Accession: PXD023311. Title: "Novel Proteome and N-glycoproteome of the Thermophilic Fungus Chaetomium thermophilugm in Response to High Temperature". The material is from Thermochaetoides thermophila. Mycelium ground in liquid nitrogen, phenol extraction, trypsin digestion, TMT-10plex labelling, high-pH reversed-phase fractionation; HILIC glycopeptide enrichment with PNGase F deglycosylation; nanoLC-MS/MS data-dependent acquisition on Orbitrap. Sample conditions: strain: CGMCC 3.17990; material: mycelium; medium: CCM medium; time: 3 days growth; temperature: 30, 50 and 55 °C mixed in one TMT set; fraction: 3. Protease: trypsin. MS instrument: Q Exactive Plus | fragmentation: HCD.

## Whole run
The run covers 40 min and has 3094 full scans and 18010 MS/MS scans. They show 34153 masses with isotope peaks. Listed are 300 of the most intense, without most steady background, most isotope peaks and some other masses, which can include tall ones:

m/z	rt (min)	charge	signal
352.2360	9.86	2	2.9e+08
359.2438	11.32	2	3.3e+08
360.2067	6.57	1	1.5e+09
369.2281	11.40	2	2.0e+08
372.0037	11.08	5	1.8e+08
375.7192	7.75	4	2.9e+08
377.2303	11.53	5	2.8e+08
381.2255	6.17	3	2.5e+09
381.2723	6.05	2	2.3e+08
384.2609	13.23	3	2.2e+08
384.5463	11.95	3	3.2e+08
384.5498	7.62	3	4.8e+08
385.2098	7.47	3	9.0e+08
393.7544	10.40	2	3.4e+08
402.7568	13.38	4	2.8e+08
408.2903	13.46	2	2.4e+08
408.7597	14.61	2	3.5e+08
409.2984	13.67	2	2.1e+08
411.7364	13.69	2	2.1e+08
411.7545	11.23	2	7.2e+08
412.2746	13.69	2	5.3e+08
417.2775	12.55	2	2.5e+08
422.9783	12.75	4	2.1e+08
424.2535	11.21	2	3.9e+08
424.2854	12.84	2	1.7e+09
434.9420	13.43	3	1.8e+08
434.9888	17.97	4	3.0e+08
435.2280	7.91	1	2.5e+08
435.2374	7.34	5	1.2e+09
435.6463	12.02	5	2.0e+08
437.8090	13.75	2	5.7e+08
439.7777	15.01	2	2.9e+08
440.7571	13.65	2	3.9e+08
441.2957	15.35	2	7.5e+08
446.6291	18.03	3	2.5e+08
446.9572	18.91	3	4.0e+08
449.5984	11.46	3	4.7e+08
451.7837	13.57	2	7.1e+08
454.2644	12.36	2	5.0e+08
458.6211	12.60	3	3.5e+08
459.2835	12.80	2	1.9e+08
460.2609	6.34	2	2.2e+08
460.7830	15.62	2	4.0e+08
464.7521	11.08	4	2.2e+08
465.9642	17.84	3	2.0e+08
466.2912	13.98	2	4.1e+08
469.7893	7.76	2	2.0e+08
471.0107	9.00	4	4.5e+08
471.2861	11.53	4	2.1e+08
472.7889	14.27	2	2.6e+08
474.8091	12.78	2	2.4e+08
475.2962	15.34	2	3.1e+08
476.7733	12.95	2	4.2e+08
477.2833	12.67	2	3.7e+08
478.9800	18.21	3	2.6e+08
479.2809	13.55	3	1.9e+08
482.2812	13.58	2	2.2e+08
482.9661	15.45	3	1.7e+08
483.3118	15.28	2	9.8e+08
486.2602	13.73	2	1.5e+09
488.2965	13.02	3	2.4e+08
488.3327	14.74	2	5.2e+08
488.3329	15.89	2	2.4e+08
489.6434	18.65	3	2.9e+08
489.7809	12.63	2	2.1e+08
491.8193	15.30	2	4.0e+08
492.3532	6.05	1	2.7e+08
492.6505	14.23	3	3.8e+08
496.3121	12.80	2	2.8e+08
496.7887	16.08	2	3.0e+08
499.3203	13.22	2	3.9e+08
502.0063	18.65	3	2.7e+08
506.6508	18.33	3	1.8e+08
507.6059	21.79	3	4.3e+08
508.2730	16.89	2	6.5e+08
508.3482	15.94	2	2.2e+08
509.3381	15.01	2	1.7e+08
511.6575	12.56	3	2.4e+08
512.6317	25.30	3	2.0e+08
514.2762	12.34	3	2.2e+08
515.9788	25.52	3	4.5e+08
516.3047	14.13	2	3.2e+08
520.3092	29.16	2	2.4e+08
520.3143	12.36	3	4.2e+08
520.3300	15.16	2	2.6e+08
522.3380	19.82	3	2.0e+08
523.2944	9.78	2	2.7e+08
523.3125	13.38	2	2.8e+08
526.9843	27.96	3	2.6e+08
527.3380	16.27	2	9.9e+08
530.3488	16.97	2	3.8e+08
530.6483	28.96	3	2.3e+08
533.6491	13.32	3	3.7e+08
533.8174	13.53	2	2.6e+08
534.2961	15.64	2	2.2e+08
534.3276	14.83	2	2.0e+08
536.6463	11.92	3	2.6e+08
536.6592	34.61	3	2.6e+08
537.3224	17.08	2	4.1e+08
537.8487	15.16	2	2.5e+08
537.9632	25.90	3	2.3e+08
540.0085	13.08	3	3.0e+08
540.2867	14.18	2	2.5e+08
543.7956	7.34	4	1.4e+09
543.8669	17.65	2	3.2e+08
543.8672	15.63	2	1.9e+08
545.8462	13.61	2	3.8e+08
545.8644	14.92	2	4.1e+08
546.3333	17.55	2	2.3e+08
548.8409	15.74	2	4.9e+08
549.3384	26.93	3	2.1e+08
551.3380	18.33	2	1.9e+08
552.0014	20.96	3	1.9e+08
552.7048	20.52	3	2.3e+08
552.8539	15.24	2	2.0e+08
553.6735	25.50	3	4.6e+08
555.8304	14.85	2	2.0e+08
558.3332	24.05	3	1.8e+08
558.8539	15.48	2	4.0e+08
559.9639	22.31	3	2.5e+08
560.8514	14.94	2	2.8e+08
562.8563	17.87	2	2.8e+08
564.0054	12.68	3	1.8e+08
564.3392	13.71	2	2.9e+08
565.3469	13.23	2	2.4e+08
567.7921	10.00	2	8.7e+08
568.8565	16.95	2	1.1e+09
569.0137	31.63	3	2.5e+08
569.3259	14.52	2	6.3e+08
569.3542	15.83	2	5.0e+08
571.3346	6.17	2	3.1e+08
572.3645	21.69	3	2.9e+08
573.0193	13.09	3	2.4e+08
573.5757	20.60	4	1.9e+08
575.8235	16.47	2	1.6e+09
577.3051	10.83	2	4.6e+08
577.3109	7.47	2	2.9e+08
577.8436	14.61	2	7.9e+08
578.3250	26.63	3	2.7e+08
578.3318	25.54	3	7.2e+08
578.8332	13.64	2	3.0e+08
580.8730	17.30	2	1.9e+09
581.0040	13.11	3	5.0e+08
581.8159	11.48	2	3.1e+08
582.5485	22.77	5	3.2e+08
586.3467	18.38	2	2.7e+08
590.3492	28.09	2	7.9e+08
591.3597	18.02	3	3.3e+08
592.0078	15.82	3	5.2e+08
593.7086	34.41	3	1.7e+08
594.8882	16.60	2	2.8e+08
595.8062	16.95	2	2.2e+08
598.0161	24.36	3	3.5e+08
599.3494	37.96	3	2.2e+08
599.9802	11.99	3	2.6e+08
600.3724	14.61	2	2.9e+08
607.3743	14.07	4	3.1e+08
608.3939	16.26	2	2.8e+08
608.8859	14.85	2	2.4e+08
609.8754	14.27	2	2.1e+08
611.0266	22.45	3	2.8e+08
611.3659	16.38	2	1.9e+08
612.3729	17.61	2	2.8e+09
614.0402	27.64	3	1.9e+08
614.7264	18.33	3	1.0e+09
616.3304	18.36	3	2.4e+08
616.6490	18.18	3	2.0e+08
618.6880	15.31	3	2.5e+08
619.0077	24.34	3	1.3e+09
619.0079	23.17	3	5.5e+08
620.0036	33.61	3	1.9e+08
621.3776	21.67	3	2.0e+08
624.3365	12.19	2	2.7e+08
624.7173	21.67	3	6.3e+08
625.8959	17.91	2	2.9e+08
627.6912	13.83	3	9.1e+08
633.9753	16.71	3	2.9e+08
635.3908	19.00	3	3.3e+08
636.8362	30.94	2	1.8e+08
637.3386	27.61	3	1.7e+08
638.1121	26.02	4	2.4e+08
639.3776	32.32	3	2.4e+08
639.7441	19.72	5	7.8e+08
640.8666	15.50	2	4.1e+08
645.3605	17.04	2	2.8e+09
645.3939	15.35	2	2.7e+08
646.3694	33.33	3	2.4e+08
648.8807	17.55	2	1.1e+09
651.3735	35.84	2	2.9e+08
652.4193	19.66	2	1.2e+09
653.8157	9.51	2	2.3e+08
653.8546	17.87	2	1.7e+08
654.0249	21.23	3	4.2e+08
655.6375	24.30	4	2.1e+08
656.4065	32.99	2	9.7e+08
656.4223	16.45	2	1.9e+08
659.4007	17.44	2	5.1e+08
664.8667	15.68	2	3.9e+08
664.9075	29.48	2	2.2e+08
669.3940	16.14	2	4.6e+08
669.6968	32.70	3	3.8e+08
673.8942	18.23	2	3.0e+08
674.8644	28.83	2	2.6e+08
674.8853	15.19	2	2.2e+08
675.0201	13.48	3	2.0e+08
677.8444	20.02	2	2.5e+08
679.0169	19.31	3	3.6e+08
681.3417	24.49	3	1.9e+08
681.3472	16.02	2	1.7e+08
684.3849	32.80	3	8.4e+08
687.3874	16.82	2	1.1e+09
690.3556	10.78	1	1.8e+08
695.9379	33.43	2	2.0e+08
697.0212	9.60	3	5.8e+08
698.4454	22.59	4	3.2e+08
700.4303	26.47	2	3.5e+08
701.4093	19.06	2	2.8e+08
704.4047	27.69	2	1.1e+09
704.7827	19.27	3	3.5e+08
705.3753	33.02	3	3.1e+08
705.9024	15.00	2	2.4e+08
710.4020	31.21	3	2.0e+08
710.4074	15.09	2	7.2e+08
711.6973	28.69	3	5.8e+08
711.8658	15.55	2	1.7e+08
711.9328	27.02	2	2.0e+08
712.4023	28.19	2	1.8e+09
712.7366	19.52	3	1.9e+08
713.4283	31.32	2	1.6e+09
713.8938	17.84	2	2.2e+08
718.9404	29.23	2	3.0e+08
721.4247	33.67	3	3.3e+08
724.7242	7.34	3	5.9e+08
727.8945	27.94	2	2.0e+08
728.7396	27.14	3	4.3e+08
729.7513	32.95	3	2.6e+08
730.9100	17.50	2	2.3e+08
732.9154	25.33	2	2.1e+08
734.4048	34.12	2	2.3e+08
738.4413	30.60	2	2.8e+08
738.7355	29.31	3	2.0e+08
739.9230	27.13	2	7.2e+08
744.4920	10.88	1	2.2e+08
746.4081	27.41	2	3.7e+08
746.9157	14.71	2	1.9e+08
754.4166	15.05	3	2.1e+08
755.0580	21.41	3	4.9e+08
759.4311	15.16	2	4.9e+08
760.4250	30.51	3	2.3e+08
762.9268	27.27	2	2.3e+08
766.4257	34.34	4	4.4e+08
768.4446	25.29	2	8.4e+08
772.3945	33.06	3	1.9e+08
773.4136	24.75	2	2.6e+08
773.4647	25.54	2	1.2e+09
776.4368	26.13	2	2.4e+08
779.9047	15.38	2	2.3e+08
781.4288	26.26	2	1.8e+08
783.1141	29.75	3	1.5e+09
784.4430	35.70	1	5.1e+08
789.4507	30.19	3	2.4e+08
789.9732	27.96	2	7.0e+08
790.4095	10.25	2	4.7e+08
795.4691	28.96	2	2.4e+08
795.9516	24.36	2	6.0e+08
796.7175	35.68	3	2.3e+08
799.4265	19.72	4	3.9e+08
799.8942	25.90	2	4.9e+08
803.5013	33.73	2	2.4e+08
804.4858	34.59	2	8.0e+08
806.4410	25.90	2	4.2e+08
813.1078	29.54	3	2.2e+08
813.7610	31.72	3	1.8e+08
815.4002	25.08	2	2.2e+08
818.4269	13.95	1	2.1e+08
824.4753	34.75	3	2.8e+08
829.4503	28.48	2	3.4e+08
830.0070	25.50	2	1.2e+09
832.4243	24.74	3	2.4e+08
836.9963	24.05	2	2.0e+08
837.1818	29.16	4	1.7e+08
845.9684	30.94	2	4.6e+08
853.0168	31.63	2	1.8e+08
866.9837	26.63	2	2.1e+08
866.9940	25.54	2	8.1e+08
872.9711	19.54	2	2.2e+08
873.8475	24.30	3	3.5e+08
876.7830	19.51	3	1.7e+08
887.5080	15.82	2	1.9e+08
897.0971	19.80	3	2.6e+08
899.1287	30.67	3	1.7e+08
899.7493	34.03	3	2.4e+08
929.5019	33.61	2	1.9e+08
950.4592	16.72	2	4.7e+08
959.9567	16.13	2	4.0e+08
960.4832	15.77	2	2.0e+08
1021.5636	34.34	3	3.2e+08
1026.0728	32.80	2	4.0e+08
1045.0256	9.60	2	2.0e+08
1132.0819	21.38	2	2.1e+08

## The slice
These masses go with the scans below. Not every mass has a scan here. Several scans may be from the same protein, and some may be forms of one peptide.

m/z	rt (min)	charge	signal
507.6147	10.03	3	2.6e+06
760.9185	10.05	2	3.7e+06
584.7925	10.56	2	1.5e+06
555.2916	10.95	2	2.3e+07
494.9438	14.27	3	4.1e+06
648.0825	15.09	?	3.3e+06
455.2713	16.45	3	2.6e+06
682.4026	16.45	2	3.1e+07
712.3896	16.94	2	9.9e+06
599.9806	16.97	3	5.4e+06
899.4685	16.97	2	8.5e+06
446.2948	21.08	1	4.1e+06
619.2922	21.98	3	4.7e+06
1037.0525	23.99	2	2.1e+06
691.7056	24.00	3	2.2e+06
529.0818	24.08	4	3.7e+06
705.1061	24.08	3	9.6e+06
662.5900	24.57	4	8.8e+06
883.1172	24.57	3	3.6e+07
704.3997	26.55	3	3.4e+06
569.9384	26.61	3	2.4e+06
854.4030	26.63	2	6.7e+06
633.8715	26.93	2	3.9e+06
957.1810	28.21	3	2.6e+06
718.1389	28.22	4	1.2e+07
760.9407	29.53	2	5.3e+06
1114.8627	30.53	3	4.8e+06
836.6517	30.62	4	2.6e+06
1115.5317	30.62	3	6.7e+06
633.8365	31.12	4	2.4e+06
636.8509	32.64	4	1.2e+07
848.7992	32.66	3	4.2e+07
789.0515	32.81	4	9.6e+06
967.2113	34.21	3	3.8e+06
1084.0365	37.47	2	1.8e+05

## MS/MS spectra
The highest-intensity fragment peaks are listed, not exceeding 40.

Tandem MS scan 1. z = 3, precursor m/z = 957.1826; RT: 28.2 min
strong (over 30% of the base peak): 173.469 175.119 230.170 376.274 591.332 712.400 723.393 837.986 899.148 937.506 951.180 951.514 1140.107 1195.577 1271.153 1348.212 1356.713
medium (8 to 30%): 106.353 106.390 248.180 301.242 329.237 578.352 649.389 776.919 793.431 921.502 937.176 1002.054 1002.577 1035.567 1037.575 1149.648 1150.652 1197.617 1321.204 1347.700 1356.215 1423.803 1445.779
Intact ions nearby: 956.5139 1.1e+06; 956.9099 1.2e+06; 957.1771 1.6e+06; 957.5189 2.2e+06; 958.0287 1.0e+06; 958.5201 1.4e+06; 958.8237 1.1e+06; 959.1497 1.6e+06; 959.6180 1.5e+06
Peak identities:
951.514  p-NH3^3
837.986  y9^2
230.170  whole tag
1348.212  b16^2
175.119  y1
591.332  b3
1140.107  y14^2
1271.153  y16^2
1195.577  b8
951.180  p-H2O^3
329.237  b1
1002.054  y12^2
301.242  a1
776.919  b9^2
1197.617  y15^2
1002.577  y6
Suggested sequence: (tmt)-VFDFENVDK(tmt)WEQNK(tmt)LDR
Estimated confidence: 99%
Next best: -

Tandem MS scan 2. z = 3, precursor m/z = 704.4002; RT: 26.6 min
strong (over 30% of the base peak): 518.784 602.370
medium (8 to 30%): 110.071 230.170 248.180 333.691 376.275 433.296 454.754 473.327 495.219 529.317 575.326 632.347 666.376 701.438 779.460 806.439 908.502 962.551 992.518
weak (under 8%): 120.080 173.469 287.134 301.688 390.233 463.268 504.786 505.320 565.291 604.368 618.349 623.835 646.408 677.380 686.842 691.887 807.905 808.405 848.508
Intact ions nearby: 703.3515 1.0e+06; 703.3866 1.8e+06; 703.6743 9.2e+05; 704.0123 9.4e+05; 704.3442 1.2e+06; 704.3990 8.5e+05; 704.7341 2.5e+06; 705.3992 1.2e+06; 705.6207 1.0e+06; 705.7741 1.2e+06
Peak identities:
602.370  y3
518.784  b7^2
632.347  b9^2
454.754  b6^2
376.275  y1
666.376  b4
230.170  whole tag
575.326  b8^2
701.438  y4
333.691  b4^2
908.502  b6
110.071  immonium H
529.317  b3
962.551  y6
779.460  b5
495.219  int. DHLE
623.835  b9-NH3^2
390.233  b5^2
848.508  y5
505.320  y2
120.080  immonium F
301.688  y3^2
Suggested sequence: (tmt)-IADHLEQLNFVPEK(tmt)
Estimated confidence: 99%
Next best: -

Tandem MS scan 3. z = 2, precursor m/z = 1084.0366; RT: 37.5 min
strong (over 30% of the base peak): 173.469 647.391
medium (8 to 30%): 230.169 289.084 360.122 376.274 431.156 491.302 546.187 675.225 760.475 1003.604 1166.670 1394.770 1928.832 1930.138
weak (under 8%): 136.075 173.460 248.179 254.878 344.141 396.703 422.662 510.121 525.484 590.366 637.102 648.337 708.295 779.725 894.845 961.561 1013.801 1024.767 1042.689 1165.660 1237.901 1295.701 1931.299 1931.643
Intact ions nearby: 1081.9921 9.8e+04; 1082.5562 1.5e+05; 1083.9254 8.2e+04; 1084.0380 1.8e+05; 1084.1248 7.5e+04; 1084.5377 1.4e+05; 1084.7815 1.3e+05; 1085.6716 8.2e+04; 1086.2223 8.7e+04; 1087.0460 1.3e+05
Peak identities:
647.391  y4
360.122  b3
431.156  b4
376.274  y1
289.084  b2
760.475  y5
675.225  b6
230.169  whole tag
546.187  b5
491.302  y2
1165.660  y8
590.366  y3
344.141  int. DEV
136.075  immonium Y
Suggested sequence: (ac)-MDAADEVDLYELLGVDK(tmt)
Estimated confidence: 99%
Next best: -

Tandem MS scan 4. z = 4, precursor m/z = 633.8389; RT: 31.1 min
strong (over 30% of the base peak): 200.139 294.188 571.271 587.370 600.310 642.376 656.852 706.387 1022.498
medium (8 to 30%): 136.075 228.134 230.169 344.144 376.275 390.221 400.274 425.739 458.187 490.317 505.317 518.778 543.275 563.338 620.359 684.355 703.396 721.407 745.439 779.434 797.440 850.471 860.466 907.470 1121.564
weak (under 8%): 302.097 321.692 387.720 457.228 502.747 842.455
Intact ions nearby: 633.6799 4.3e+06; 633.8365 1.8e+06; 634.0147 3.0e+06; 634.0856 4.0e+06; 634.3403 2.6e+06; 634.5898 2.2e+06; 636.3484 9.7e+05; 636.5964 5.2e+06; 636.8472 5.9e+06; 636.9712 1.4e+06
Peak identities:
1022.498  b8
656.852  y8^2
706.387  y9^2
642.376  y3
600.310  y7^2
376.275  y1
721.407  b5
620.359  b4
563.338  b3
518.778  y6^2
779.434  y4
505.317  y2
850.471  y5
390.221  y4^2
400.274  b2
703.396  b5-H2O
1121.564  b9
136.075  immonium Y
230.169  whole tag
425.739  y5^2
907.470  b7
321.692  y3^2
302.097  int. ADD
Suggested sequence: (tmt)-GLYGTADDVVLYWAHHEK(tmt)
Estimated confidence: 99%
Next best: -

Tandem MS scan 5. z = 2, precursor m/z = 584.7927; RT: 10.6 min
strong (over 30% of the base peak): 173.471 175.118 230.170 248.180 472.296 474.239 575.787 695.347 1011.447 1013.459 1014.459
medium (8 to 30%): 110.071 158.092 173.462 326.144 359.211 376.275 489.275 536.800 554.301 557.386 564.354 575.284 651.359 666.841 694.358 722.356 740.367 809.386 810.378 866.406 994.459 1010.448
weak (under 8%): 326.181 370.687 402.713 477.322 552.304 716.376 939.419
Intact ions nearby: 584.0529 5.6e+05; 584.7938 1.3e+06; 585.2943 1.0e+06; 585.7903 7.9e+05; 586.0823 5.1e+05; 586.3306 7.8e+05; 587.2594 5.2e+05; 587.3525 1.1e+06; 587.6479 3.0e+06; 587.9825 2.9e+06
Peak identities:
695.347  y6
175.118  y1
230.170  whole tag
575.787  p-H2O^2
474.239  b2
809.386  b5
575.284  b3
722.356  b4
810.378  y7
866.406  b6
994.459  b7
694.358  a4
359.211  b1
158.092  y1-NH3
Suggested sequence: (tmt)-EDTFSGQR
Estimated confidence: 99%
Next best: -

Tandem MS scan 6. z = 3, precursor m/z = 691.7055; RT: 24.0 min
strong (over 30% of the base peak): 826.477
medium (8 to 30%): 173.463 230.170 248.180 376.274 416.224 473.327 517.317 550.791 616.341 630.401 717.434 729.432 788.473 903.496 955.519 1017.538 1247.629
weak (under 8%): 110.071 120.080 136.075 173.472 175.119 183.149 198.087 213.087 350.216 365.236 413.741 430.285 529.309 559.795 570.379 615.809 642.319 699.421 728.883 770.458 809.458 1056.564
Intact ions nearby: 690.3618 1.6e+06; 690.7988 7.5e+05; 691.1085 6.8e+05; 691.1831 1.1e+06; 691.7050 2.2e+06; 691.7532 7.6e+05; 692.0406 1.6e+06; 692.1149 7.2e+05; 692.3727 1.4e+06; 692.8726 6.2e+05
Peak identities:
826.477  y8
903.496  b7
616.341  y6
630.401  b4
717.434  b5
416.224  y4
230.170  whole tag
517.317  b3
955.519  y9
1017.538  b8
788.473  b6
1247.629  b10
699.421  b5-H2O
529.309  y5
413.741  y8^2
430.285  b2
175.119  y1
1056.564  y10
770.458  b6-H2O
Suggested sequence: (tmt)-SISISADNTEPLSLGPSR
Estimated confidence: 99%
Next best: -

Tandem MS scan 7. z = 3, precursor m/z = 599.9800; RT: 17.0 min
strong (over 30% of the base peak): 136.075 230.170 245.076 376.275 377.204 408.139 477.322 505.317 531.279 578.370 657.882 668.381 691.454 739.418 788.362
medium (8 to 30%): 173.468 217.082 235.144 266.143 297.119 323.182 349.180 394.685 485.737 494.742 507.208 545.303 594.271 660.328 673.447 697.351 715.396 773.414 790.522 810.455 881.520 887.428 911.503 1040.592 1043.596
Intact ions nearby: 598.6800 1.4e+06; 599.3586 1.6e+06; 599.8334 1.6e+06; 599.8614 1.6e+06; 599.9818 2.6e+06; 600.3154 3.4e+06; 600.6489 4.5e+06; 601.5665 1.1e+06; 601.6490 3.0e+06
Peak identities:
668.381  y3
376.275  y1
136.075  immonium Y
505.317  y2
739.418  y4
531.279  b3
788.362  b5
377.204  b1
230.170  whole tag
810.455  y5
911.503  y6
887.428  b6
Suggested sequence: (tmt)-M(ox)PGPC(cam)VTAAYEK(tmt)
Estimated confidence: 99%
Next best: -

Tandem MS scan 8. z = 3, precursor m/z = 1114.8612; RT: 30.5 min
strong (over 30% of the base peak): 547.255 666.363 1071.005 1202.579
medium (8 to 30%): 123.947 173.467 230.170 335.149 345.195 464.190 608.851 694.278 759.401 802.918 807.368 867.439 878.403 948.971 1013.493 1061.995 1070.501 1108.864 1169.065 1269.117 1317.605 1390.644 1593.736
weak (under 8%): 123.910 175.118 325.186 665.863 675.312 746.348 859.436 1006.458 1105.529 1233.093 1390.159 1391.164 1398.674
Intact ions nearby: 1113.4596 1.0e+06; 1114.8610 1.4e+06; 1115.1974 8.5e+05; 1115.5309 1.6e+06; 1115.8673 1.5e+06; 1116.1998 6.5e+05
Peak identities:
1071.005  b14^2
1202.579  y10
666.363  b8^2
547.255  b3
867.439  b11^2
1013.493  b13^2
948.971  b12^2
230.170  whole tag
1108.864  p-H2O^3
759.401  b9^2
802.918  b10^2
878.403  y7
335.149  y2
345.195  b1
1169.065  b16^2
608.851  b7^2
694.278  y5
1317.605  y11
1061.995  b14-H2O^2
464.190  y3
807.368  y6
1006.458  y8
175.118  y1
1398.674  y21^2
746.348  b5
859.436  b6
675.312  b4
1105.529  y9
1233.093  b17^2
325.186  int. PVQ
1390.159  y21-NH3^2
Suggested sequence: (tmt)-DSDQALK(tmt)DWSEYEDPVQALTEEC(cam)R
Estimated confidence: 99%
Next best: -

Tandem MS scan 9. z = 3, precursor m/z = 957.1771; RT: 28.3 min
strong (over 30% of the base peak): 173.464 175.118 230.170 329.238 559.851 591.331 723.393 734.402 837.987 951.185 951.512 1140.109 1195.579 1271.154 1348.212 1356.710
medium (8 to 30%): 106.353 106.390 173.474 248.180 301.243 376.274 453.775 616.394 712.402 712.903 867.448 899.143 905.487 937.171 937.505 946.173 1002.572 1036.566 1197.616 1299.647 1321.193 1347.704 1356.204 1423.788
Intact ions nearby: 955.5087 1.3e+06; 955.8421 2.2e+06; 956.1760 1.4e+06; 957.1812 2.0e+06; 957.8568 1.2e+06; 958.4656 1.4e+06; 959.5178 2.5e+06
The same precursor as scan 1 and at about the same time. The peaks in common include that scan's b3, b8, b16^2, y1, y9^2, y14^2, y15^2 and y16^2.
Peak identities:
951.512  p-NH3^3
837.987  y9^2
230.170  whole tag
175.118  y1
1348.212  b16^2
591.331  b3
1271.154  y16^2
1195.579  b8
1140.109  y14^2
329.238  b1
951.185  p-H2O^3
301.243  a1
1197.616  y15^2
867.448  b5
Suggested sequence: (tmt)-VFDFENVDK(tmt)WEQNK(tmt)LDR
Estimated confidence: 90%
Next best: -

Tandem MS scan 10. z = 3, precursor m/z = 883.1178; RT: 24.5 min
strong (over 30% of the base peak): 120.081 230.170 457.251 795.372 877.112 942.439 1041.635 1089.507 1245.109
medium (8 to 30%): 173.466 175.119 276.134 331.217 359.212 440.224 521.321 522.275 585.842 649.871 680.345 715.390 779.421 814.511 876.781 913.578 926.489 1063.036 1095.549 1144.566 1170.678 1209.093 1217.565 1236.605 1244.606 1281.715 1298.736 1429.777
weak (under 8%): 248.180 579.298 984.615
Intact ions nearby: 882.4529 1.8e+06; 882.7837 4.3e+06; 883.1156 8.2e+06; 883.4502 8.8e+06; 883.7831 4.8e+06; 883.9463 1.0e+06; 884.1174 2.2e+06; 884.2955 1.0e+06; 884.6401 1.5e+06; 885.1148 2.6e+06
Peak identities:
795.372  b5
942.439  b6
457.251  y4
120.081  immonium F
230.170  whole tag
877.112  p-NH3^3
1089.507  b7
1041.635  y8
521.321  y8^2
359.212  b1
926.489  y14^2
1217.565  b8
1170.678  y9
1095.549  b15^2
814.511  y5
175.119  y1
1298.736  y10
876.781  p-H2O^3
440.224  y4-NH3
913.578  y6
715.390  y11^2
522.275  b2
1144.566  y18^2
331.217  a1
1063.036  y17^2
1429.777  y11
680.345  b4
649.871  y10^2
779.421  y12^2
1236.605  b18^2
276.134  int. FQ
1281.715  y10-NH3
585.842  y9^2
984.615  y7
579.298  b3
Suggested sequence: (tmt)-EYGTDFFQMQEGAVK(tmt)PGQR isolated at M+1
Estimated confidence: 99%
Next best: -

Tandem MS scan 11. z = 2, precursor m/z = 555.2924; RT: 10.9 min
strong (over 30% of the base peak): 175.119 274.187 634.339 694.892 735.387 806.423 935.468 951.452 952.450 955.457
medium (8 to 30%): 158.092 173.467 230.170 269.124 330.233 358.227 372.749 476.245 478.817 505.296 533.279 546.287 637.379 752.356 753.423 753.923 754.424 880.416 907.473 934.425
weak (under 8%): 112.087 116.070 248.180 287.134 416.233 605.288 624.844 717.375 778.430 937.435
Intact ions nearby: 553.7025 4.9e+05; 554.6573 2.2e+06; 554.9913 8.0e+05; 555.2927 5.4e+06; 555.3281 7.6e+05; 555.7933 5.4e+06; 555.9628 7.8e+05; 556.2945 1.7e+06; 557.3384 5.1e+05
Peak identities:
175.119  y1
935.468  b6
634.339  b3
806.423  b5
735.387  b4
230.170  whole tag
752.356  y6
358.227  b1
476.245  y4
158.092  y1-NH3
505.296  b2
546.287  p-H2O^2
330.233  a1
907.473  a6
717.375  b4-H2O
112.087  immonium R-NH3
287.134  y2-NH3
605.288  y5
778.430  a5
Suggested sequence: (tmt)-QFETAER
Estimated confidence: 99%
Next best: -

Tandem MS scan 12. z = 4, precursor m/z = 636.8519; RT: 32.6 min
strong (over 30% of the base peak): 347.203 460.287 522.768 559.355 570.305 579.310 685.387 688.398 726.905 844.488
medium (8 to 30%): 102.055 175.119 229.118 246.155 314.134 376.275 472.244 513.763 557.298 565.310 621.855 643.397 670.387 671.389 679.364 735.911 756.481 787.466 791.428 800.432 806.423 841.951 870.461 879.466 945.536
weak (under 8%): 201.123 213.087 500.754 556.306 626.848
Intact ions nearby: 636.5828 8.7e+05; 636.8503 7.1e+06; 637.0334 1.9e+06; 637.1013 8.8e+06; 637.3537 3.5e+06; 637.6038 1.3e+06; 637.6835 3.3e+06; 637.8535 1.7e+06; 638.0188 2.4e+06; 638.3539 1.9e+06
Peak identities:
688.398  y6
579.310  b8^2
559.355  y5
685.387  b10^2
460.287  y4
726.905  b11-H2O^2
522.768  b7^2
570.305  b8-H2O^2
844.488  y8
347.203  y3
870.461  b14-H2O^2
513.763  b7-H2O^2
735.911  b11^2
787.466  y7
791.428  b12-H2O^2
472.244  b6^2
945.536  y9
841.951  b13-H2O^2
879.466  b14^2
806.423  b5
800.432  b12^2
175.119  y1
670.387  y6-H2O
246.155  y2
102.055  immonium E
229.118  int. VE
626.848  b9-H2O^2
201.123  int. VT
Suggested sequence: (tmt)-TAQFEHTLLVTETGVEVLTAR
Estimated confidence: 99%
Next best: -

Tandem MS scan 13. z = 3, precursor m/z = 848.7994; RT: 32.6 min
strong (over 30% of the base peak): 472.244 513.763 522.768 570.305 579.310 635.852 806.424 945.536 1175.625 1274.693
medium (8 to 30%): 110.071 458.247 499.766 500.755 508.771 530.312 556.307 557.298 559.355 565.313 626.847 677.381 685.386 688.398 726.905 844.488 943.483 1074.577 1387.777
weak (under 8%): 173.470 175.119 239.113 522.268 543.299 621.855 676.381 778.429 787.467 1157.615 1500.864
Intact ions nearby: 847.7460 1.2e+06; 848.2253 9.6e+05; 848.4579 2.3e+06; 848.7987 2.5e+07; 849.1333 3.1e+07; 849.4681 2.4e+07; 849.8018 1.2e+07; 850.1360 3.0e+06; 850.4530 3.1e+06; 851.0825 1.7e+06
Same neutral mass as scan 12, at another charge and at about the same time. Recurring here: that scan's b8^2, b10^2, y1, y5, y6, y7, y8 and y9.
Peak identities:
522.768  b7^2
513.763  b7-H2O^2
1175.625  y11
472.244  b6^2
806.424  b5
579.310  b8^2
570.305  b8-H2O^2
635.852  b9^2
1274.693  y12
945.536  y9
844.488  y8
1074.577  y10
110.071  immonium H
1387.777  y13
677.381  b4
626.847  b9-H2O^2
530.312  b3
726.905  b11-H2O^2
685.386  b10^2
688.398  y6
559.355  y5
943.483  b6
778.429  a5
1500.864  y14
175.119  y1
787.467  y7
1157.615  b8
239.113  int. HT
676.381  b10-H2O^2
Suggested sequence: (tmt)-TAQFEHTLLVTETGVEVLTAR
Estimated confidence: 99%
Next best: -

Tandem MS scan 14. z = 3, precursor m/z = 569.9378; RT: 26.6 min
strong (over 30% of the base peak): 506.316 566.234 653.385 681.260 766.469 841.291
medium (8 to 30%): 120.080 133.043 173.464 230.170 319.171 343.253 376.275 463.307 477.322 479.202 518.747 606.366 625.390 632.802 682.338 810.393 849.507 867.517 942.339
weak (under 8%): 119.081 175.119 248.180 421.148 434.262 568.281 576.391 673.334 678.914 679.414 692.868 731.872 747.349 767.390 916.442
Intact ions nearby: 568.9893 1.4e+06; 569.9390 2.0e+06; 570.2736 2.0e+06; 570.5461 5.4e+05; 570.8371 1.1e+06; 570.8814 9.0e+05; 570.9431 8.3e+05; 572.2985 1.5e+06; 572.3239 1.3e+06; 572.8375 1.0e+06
Peak identities:
653.385  b3
681.260  y6
506.316  b2
841.291  y7
566.234  y5
766.469  b4
942.339  y8
120.080  immonium F
625.390  a3
343.253  b1
230.170  whole tag
479.202  y4
133.043  immonium C(cam)
867.517  b5
319.171  y3
849.507  b5-H2O
421.148  y7^2
175.119  y1
Suggested sequence: (tmt)-LYFITC(cam)N(deam)SC(cam)GSR
Estimated confidence: 99%
Next best: -

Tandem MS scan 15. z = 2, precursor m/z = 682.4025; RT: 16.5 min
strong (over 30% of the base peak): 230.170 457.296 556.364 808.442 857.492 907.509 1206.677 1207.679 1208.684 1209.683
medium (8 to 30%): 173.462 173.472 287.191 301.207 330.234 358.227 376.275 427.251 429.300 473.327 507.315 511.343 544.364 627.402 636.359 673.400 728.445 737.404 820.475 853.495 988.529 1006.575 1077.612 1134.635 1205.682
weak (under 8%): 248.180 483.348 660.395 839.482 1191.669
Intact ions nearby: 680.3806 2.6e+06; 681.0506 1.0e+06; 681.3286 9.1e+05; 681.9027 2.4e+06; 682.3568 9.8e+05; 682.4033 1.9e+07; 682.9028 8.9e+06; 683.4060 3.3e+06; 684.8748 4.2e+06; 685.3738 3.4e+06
Peak identities:
230.170  whole tag
808.442  y5
457.296  b3
907.509  y6
556.364  b4
857.492  b7
376.275  y1
737.404  y4
358.227  b2
507.315  y2
1006.575  y7
627.402  b5
988.529  b8
673.400  p-H2O^2
429.300  a3
728.445  b6
1077.612  y8
287.191  b1
330.234  a2
636.359  y3
839.482  b7-H2O
Suggested sequence: (tmt)-GAVVATEMK(tmt)
Estimated confidence: 99%
Next best: -

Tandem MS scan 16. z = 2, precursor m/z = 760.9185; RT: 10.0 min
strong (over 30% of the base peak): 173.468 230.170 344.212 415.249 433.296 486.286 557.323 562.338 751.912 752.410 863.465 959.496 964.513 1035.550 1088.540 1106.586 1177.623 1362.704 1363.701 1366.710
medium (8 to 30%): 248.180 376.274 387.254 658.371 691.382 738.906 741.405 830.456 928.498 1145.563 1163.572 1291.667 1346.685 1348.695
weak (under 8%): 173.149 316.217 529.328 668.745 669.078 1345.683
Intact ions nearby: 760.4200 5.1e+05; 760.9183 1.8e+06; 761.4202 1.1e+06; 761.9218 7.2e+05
Peak identities:
752.410  p-NH3^2
230.170  whole tag
486.286  b3
1035.550  y8
433.296  y2
964.513  y7
557.323  b4
415.249  b2
751.912  p-H2O^2
1106.586  y9
344.212  b1
863.465  y6
1177.623  y10
959.496  b8
1088.540  b9
562.338  y3
691.382  y4
658.371  b5
387.254  a2
376.274  y1
830.456  b7
1145.563  b10
741.405  b6-H2O
529.328  a4
316.217  a1
Suggested sequence: (tmt)-NAAATTAEEGK(tmt)
Estimated confidence: 99%
Next best: -

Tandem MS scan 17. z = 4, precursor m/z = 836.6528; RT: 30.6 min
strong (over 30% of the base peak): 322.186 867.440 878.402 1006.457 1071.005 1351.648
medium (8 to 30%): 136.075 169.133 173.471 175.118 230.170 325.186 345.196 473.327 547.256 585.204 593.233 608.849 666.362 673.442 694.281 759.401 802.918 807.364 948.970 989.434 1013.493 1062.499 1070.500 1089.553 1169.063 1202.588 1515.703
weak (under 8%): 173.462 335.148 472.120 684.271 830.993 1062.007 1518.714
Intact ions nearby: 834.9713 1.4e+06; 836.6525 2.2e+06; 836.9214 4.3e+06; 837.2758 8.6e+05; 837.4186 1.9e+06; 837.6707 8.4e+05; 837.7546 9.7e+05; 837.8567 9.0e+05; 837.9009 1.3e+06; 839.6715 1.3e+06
Peak identities:
1071.005  b14^2
1006.457  y8
867.440  b11^2
878.402  y7
694.281  y5
666.362  b8^2
807.364  y6
1013.493  b13^2
759.401  b9^2
608.849  b7^2
1062.499  b14-NH3^2
230.170  whole tag
802.918  b10^2
175.118  y1
948.970  b12^2
1169.063  b16^2
593.233  y4
989.434  y8-NH3
136.075  immonium Y
325.186  int. PVQ
1202.588  y10
345.196  b1
547.256  b3
335.148  y2
1062.007  b14-H2O^2
Suggested sequence: (tmt)-DSDQALK(tmt)DWSEYEDPVQALTEEC(cam)R isolated at M+1
Estimated confidence: 99%
Next best: -

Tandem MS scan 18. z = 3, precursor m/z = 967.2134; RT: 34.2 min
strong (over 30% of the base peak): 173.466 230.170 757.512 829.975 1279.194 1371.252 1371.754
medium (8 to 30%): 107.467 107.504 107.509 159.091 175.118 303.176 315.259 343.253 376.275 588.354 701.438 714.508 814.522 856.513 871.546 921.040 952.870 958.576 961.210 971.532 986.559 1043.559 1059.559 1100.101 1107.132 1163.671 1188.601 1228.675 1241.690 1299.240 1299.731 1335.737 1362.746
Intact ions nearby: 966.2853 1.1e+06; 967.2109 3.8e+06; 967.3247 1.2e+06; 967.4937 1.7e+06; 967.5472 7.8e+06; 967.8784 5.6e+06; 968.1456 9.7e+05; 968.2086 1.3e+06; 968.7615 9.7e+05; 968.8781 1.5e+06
Peak identities:
829.975  y12^2
230.170  whole tag
1279.194  y22^2
303.176  y2
814.522  b6
971.532  y15^2
701.438  b5
343.253  b1
1241.690  b11
1043.559  y17^2
1299.731  b21^2 iso1
961.210  p-H2O^3
958.576  b8
1107.132  b17^2
921.040  b14^2
1100.101  y18^2
986.559  b15^2
1163.671  b18^2
1188.601  y10
315.259  a1
588.354  b4
175.118  y1
1059.559  y9
856.513  b13^2
1228.675  y21^2
1299.240  b21^2
871.546  b7
Suggested sequence: (tmt)-ITGSLIGSPADIK(tmt)EMLQLAAEQR
Estimated confidence: 99%
Next best: -

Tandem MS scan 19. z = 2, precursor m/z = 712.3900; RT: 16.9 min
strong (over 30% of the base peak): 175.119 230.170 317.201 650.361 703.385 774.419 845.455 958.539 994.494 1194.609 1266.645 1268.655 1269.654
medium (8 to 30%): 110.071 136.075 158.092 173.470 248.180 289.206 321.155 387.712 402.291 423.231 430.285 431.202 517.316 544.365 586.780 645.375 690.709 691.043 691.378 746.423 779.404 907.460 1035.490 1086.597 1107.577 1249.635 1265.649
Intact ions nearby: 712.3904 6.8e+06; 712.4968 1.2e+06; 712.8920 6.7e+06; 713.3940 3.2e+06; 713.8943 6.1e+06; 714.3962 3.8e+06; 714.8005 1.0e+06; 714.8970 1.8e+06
Peak identities:
845.455  b6
774.419  b5
230.170  whole tag
958.539  b7
994.494  y8
175.119  y1
317.201  b1
650.361  y5
703.385  p-H2O^2
1086.597  b8
1107.577  y9
645.375  b4
430.285  b2
321.155  y2-NH3
158.092  y1-NH3
517.316  b3
907.460  y7
779.404  y6
402.291  a2
746.423  a5
136.075  immonium Y
289.206  a1
Suggested sequence: (tmt)-SLSQEAIQYR
Estimated confidence: 99%
Next best: -

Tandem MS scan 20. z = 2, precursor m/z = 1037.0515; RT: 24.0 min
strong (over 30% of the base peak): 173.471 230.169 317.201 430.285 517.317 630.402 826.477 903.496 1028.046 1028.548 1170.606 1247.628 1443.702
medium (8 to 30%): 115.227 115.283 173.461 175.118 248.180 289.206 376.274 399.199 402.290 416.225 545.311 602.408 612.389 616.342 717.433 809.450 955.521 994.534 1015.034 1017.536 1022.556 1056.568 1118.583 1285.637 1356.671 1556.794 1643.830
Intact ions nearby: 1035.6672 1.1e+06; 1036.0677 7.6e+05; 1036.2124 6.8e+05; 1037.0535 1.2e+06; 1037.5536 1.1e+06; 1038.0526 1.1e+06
Same neutral mass as scan 6, at another charge and at about the same time. The peaks in common include that scan's b8, b10, y1, y4, y6, y8, y9 and y10.
Peak identities:
826.477  y8
1028.548  p-NH3^2
1170.606  y11
903.496  b7
1443.702  y14
517.317  b3
230.169  whole tag
1028.046  p-H2O^2
317.201  b1
1247.628  b10
430.285  b2
630.402  b4
717.433  b5
1285.637  y12
402.290  a2
1643.830  y16
1356.671  y13
416.225  y4
399.199  y4-NH3
175.118  y1
1556.794  y15
1017.536  b8
1118.583  b9
602.408  a4
612.389  b4-H2O
616.342  y6
955.521  y9
809.450  y8-NH3
1056.568  y10
289.206  a1
Suggested sequence: (tmt)-SISISADNTEPLSLGPSR
Estimated confidence: 99%
Next best: -

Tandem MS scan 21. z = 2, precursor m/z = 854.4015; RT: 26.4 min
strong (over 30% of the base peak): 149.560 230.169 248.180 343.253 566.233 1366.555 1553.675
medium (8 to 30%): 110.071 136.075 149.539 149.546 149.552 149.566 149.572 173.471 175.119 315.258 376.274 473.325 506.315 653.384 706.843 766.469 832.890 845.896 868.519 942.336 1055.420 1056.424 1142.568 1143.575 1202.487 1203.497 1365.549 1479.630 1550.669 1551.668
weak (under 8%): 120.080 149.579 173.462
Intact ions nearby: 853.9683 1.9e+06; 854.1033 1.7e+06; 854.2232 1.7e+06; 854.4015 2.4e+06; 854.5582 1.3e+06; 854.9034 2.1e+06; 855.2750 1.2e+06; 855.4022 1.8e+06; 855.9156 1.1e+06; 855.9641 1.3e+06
Same neutral mass as scan 14, in a different charge state and at about the same time. The peaks in common include scan 14's b1, b2, b3, b4, y1, y5 and y8.
Peak identities:
230.169  whole tag
566.233  y5
343.253  b1
506.315  b2
653.384  b3
175.119  y1
315.258  a1
942.336  y8
766.469  b4
1142.568  b7
1365.549  y11
1202.487  y10
845.896  p-NH3^2
136.075  immonium Y
1055.420  y9
120.080  immonium F
Suggested sequence: (tmt)-LYFITC(cam)N(deam)SC(cam)GSR
Estimated confidence: 99%
Next best: -

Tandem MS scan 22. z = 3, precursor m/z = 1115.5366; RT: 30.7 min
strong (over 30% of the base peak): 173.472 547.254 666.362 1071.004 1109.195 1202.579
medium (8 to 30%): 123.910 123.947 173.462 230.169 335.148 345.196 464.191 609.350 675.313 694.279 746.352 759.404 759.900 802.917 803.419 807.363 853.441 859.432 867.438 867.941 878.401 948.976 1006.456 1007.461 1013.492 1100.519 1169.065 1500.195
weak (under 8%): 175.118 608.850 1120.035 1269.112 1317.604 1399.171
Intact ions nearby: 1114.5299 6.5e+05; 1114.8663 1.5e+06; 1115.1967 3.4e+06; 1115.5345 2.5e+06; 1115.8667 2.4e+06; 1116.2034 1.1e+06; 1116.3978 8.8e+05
Peak identities:
1071.004  b14^2
1202.579  y10
666.362  b8^2
1109.195  p-NH3^3
547.254  b3
867.941  b11^2 iso1
1013.492  b13^2
867.438  b11^2
230.169  whole tag
878.401  y7
335.148  y2
948.976  b12^2
803.419  b10^2 iso1
345.196  b1
802.917  b10^2
759.900  b9^2 iso1
807.363  y6
1169.065  b16^2
859.432  b6
759.404  b9^2
694.279  y5
746.352  b5
675.313  b4
1006.456  y8
1007.461  y8 iso1
609.350  b7^2 iso1
464.191  y3
608.850  b7^2
1317.604  y11
175.118  y1
Suggested sequence: (tmt)-DSDQALK(tmt)DWSEYEDPVQALTEEC(cam)R isolated at M+2
Estimated confidence: 99%
Next best: -

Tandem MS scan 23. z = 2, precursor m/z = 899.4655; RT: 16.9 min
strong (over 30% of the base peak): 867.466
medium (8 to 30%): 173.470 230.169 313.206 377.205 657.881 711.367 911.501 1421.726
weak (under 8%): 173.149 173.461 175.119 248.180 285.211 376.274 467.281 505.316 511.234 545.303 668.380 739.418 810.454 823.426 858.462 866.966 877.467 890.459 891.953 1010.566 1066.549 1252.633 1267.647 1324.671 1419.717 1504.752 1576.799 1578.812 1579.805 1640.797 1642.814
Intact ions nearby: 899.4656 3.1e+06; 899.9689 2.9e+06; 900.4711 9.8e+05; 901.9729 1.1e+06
Same neutral mass as scan 7, at another charge and at about the same time. Recurring here: scan 7's b1, y1, y2, y3, y4, y5 and y6.
Peak identities:
867.466  p-CH4SO^2
1421.726  y11
230.169  whole tag
377.205  b1
711.367  y11^2
911.501  y6
739.418  y4
376.274  y1
810.454  y5
668.380  y3
1267.647  y9
505.316  y2
1324.671  y10
890.459  p-H2O^2
467.281  b3-CH4SO
823.426  b6-CH4SO
511.234  int. PGPC(cam)V
1010.566  y7
1066.549  b9-CH4SO
Suggested sequence: (tmt)-M(ox)PGPC(cam)VTAAYEK(tmt)
Estimated confidence: 99%
Next best: -

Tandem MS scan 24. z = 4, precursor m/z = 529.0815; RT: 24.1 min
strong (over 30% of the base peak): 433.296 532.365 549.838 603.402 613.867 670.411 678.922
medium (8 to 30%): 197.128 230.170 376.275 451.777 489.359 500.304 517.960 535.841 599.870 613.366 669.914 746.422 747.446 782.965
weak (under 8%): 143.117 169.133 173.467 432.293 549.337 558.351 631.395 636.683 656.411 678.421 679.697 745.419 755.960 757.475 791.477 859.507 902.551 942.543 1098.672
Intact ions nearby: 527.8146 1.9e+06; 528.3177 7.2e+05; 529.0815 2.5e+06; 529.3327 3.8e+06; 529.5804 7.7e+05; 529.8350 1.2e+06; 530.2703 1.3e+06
Peak identities:
549.838  y7^2
747.446  b8-H2O^2
376.275  y1
451.777  b3^2
500.304  y6^2
489.359  y2
230.170  whole tag
902.551  b3
1098.672  y7
549.337  b5-NH3^2
Suggested sequence: (tmt)-K(tmt)WEIVPWNIIK(tmt)
Estimated confidence: 85%
Next best: (tmt)-K(tmt)WEIVPWINIK(tmt) (prob. 5%)
Two adjacent residues could be the other way round.

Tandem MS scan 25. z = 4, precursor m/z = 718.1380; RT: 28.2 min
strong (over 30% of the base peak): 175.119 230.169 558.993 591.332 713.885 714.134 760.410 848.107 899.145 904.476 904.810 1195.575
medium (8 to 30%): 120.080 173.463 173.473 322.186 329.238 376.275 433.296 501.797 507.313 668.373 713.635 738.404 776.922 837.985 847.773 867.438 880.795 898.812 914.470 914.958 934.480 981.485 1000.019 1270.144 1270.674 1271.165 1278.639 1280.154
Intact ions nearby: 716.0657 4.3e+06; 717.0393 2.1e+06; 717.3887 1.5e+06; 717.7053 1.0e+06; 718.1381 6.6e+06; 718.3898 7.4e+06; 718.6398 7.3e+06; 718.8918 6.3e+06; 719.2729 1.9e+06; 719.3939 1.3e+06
Same neutral mass as scan 1, in a different charge state and at about the same time. The peaks in common include that scan's b1, b3, b8, b9^2, y1, y9^2 and y16^2.
Peak identities:
899.145  b16^3
558.993  y9^3
175.119  y1
230.169  whole tag
848.107  y16^3 iso1
591.332  b3
760.410  y14^3
713.885  p-NH3^4
714.134  p-NH3^4 iso1
1195.575  b8
713.635  p-H2O^4
847.773  y16^3
1271.165  y16^2
501.797  y6^2
867.438  b5
329.238  b1
738.404  b4
668.373  y12^3
120.080  immonium F
981.485  b6
934.480  b11^2
837.985  y9^2
776.922  b9^2
Suggested sequence: (tmt)-VFDFENVDK(tmt)WEQNK(tmt)LDR
Estimated confidence: 99%
Next best: -

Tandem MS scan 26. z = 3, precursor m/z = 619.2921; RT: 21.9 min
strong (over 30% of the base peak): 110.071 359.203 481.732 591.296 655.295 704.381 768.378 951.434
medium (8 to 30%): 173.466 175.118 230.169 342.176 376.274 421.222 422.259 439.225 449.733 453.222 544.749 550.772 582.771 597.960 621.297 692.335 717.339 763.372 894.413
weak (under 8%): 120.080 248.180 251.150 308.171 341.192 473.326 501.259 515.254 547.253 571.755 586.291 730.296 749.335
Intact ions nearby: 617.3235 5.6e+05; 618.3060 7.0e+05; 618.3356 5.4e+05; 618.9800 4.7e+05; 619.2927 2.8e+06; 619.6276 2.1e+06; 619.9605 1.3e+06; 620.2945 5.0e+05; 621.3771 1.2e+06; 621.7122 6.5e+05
Peak identities:
359.203  y3
951.434  y9
110.071  immonium H
591.296  b3-CH4SO
768.378  b4
655.295  b3
704.381  b4-CH4SO
481.732  b6^2
763.372  y7
692.335  y6
894.413  y8
453.222  b5^2
175.118  y1
582.771  b8^2
230.169  whole tag
544.749  y10^2
621.297  y5
597.960  p-CH4SO^3
342.176  y3-NH3
749.335  b11^2
251.150  int. LH
547.253  b7^2
341.192  y3-H2O
120.080  immonium F
308.171  int. LHG
Suggested sequence: (tmt)-M(ox)YDLHGMAAFDPSR
Estimated confidence: 99%
Next best: -

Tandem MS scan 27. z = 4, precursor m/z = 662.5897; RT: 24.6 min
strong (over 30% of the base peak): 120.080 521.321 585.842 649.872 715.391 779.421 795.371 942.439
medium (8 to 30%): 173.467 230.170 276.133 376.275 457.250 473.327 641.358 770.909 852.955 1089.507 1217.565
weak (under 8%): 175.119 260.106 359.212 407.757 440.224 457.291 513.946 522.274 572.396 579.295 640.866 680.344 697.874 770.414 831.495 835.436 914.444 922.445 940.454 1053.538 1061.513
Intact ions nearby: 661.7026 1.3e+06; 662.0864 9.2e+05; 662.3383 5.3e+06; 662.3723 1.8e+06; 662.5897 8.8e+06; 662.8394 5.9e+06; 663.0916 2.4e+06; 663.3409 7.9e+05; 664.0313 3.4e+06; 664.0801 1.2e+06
Peak identities:
795.371  b5
120.080  immonium F
942.439  b6
715.391  y11^2
649.872  y10^2
585.842  y9^2
521.321  y8^2
779.421  y12^2
770.909  y12-NH3^2
457.250  y4
1089.507  b7
641.358  y10-NH3^2
1217.565  b8
852.955  y13^2
230.170  whole tag
276.133  int. FQ
579.295  b3
260.106  int. QM
914.444  a6
680.344  b4
640.866  y10-H2O^2
770.414  y12-H2O^2
440.224  y4-NH3
407.757  y5^2
457.291  y6^2
175.119  y1
359.212  b1
522.274  b2
1061.513  a7
Suggested sequence: (tmt)-EYGTDFFQMQEGAVK(tmt)PGQR isolated at M+1
Estimated confidence: 99%
Next best: -

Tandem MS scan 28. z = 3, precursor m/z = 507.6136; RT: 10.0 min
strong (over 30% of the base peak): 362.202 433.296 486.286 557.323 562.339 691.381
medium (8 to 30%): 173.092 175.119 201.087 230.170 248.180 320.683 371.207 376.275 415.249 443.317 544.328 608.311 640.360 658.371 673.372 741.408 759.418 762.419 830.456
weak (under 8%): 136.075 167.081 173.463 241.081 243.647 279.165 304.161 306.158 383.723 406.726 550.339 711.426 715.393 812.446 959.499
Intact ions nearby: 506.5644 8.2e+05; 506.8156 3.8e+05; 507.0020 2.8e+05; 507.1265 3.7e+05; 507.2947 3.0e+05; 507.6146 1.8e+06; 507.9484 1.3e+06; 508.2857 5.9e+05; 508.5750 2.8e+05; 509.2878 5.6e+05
Same neutral mass as scan 16, in a different charge state and at about the same time. The peaks in common include that scan's b4, b5, b7, b8, y1, y2, y3 and y4.
Peak identities:
433.296  y2
562.339  y3
557.323  b4
691.381  y4
486.286  b3
658.371  b5
741.408  b6-H2O
640.360  b5-H2O
759.418  b6
376.275  y1
415.249  b2
673.372  y4-H2O
230.170  whole tag
762.419  y5
830.456  b7
173.092  int. AT
544.328  y3-H2O
201.087  int. AE
959.499  b8
812.446  b7-H2O
Suggested sequence: (tmt)-NAAATTAEEGK(tmt)
Estimated confidence: 99%
Next best: -

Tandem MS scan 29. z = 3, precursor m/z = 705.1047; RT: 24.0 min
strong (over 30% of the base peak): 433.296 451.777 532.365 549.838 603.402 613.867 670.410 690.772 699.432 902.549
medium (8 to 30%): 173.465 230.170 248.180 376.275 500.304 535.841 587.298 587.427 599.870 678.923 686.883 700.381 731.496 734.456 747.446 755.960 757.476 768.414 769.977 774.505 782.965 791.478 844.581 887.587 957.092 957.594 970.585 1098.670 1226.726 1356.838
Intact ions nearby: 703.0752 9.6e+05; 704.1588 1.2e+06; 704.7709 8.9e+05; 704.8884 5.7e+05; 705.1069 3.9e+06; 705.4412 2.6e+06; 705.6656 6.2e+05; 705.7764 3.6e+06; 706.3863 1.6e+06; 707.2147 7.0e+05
Peak identities:
699.432  b7^2
451.777  b3^2
549.838  y7^2
902.549  b3
376.275  y1
747.446  b8-H2O^2
230.170  whole tag
1098.670  y7
500.304  y6^2
587.427  b1
Suggested sequence: (tmt)-K(tmt)WEIVPWNIIK(tmt)
Estimated confidence: 30%
Next best: (tmt)-RGTVEGLVRALEAVGK(tmt) (prob. 15%); (tmt)-K(tmt)WEIVPWINIK(tmt) (prob. 10%)

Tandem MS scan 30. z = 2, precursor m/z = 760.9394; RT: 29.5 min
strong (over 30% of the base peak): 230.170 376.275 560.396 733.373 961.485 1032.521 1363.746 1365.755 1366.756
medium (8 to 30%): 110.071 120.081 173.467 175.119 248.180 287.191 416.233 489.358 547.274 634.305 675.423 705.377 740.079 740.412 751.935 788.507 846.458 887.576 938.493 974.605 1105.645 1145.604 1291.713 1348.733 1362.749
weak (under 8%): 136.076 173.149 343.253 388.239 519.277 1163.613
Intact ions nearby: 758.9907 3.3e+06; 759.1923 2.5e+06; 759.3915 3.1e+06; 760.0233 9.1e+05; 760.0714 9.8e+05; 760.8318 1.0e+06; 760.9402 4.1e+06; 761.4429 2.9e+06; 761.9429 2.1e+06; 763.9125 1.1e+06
Peak identities:
961.485  b7
560.396  y3
230.170  whole tag
376.275  y1
1032.521  b8
733.373  b5
416.233  b2
788.507  y5
634.305  b4
846.458  b6
1145.604  b9
675.423  y4
489.358  y2
974.605  y7
547.274  b3
751.935  p-H2O^2
1105.645  y8
705.377  a5
887.576  y6
287.191  b1
388.239  a2
519.277  a3
Suggested sequence: (tmt)-GQ(deam)MSVLDALK(tmt)
Estimated confidence: 99%
Next best: -

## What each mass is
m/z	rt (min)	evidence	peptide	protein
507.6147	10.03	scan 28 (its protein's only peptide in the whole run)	(tmt)-NAAATTAEEGK(tmt)	Uncharacterized protein (G0SCD5) (rests on one peptide)
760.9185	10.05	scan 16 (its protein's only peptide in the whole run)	(tmt)-NAAATTAEEGK(tmt)	Uncharacterized protein (G0SCD5) (rests on one peptide)
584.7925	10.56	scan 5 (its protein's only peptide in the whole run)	(tmt)-EDTFSGQR	60S ribosomal protein L24-like protein (G0S1P9) (rests on one peptide)
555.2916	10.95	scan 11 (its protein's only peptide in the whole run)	(tmt)-QFETAER	TUG ubiquitin-like domain-containing protein (G0SBN2) (rests on one peptide)
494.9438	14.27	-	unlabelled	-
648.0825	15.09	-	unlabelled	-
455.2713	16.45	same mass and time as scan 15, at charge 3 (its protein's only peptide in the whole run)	(tmt)-GAVVATEMK(tmt)	Eukaryotic translation initiation factor 3 subunit D (G0RZN4) (rests on one peptide)
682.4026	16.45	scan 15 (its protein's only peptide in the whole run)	(tmt)-GAVVATEMK(tmt)	Eukaryotic translation initiation factor 3 subunit D (G0RZN4) (rests on one peptide)
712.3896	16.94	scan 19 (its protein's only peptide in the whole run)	(tmt)-SLSQEAIQYR	mitogen-activated protein kinase (G0S2A7) (rests on one peptide)
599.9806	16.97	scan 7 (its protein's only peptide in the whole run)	(tmt)-M(ox)PGPC(cam)VTAAYEK(tmt)	adenine phosphoribosyltransferase (G0SCX6) (rests on one peptide)
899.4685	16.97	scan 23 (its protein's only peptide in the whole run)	(tmt)-M(ox)PGPC(cam)VTAAYEK(tmt)	adenine phosphoribosyltransferase (G0SCX6) (rests on one peptide)
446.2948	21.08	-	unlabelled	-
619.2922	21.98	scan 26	(tmt)-M(ox)YDLHGMAAFDPSR	Uncharacterized protein (G0S6V3)
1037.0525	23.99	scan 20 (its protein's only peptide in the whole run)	(tmt)-SISISADNTEPLSLGPSR	Uncharacterized protein (G0S5V6) (rests on one peptide)
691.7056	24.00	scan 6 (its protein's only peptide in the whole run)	(tmt)-SISISADNTEPLSLGPSR	Uncharacterized protein (G0S5V6) (rests on one peptide)
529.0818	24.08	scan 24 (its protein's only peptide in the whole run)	(tmt)-K(tmt)WEIVPWNIIK(tmt)	Mannosyltransferase (G0S7A6) (rests on one peptide)
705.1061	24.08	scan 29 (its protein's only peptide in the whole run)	(tmt)-K(tmt)WEIVPWNIIK(tmt) (only a guess)	Mannosyltransferase (G0S7A6), if the peptide is right (rests on one peptide)
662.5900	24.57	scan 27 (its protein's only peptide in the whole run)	(tmt)-EYGTDFFQMQEGAVK(tmt)PGQR isolated at M+1	adenine phosphoribosyltransferase (G0SCX6) (rests on one peptide)
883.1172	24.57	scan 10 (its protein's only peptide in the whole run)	(tmt)-EYGTDFFQMQEGAVK(tmt)PGQR isolated at M+1	adenine phosphoribosyltransferase (G0SCX6) (rests on one peptide)
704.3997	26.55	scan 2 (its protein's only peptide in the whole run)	(tmt)-IADHLEQLNFVPEK(tmt)	ATP-dependent RNA helicase SUV3, mitochondrial (G0S5G4) (rests on one peptide)
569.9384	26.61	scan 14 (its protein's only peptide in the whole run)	(tmt)-LYFITC(cam)N(deam)SC(cam)GSR	Initiation factor 2 beta-like protein (G0SDC3) (rests on one peptide)
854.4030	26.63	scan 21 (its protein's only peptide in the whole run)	(tmt)-LYFITC(cam)N(deam)SC(cam)GSR	Initiation factor 2 beta-like protein (G0SDC3) (rests on one peptide)
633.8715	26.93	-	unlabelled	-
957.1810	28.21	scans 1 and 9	(tmt)-VFDFENVDK(tmt)WEQNK(tmt)LDR	Phospholipase (G0S8L2)
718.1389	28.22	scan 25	(tmt)-VFDFENVDK(tmt)WEQNK(tmt)LDR	Phospholipase (G0S8L2)
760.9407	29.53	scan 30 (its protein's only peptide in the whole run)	(tmt)-GQ(deam)MSVLDALK(tmt)	40S ribosomal protein S12 (G0SHH9) (rests on one peptide)
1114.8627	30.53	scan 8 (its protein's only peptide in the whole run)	(tmt)-DSDQALK(tmt)DWSEYEDPVQALTEEC(cam)R	Meiotically up-regulated protein Msb1/Mug8 domain-containing protein (G0SCJ0) (rests on one peptide)
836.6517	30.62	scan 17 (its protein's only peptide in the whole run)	(tmt)-DSDQALK(tmt)DWSEYEDPVQALTEEC(cam)R isolated at M+1	Meiotically up-regulated protein Msb1/Mug8 domain-containing protein (G0SCJ0) (rests on one peptide)
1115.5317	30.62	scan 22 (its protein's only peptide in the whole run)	(tmt)-DSDQALK(tmt)DWSEYEDPVQALTEEC(cam)R isolated at M+2	Meiotically up-regulated protein Msb1/Mug8 domain-containing protein (G0SCJ0) (rests on one peptide)
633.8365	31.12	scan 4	(tmt)-GLYGTADDVVLYWAHHEK(tmt)	Phospholipase (G0S8L2)
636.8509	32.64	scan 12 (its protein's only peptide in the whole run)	(tmt)-TAQFEHTLLVTETGVEVLTAR	Methionine aminopeptidase (G0S2M9) (rests on one peptide)
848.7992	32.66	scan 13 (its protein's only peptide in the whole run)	(tmt)-TAQFEHTLLVTETGVEVLTAR	Methionine aminopeptidase (G0S2M9) (rests on one peptide)
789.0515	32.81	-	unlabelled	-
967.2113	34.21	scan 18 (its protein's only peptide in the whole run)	(tmt)-ITGSLIGSPADIK(tmt)EMLQLAAEQR	alcohol dehydrogenase (NADP(+)) (G0RYU3) (rests on one peptide)
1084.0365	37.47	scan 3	(ac)-MDAADEVDLYELLGVDK(tmt)	Uncharacterized protein (G0S6V3)

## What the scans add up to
- Scans 1, 4, 9 and 25: 2 peptides of Phospholipase (CTHT_0038480, G0S8L2, Chaetomium thermophilum). These scans cover residues 221-238 and 289-305 of its 862 residues.
- Scans 3 and 26: 2 peptides of Uncharacterized protein (CTHT_0026990, G0S6V3, Chaetomium thermophilum). These scans cover residues 1-17 and 70-83 of its 422 residues.
- Scans 7, 10, 23 and 27: 2 peptides of adenine phosphoribosyltransferase (CTHT_0058720, G0SCX6, Chaetomium thermophilum). These scans cover residues 140-170 of its 229 residues.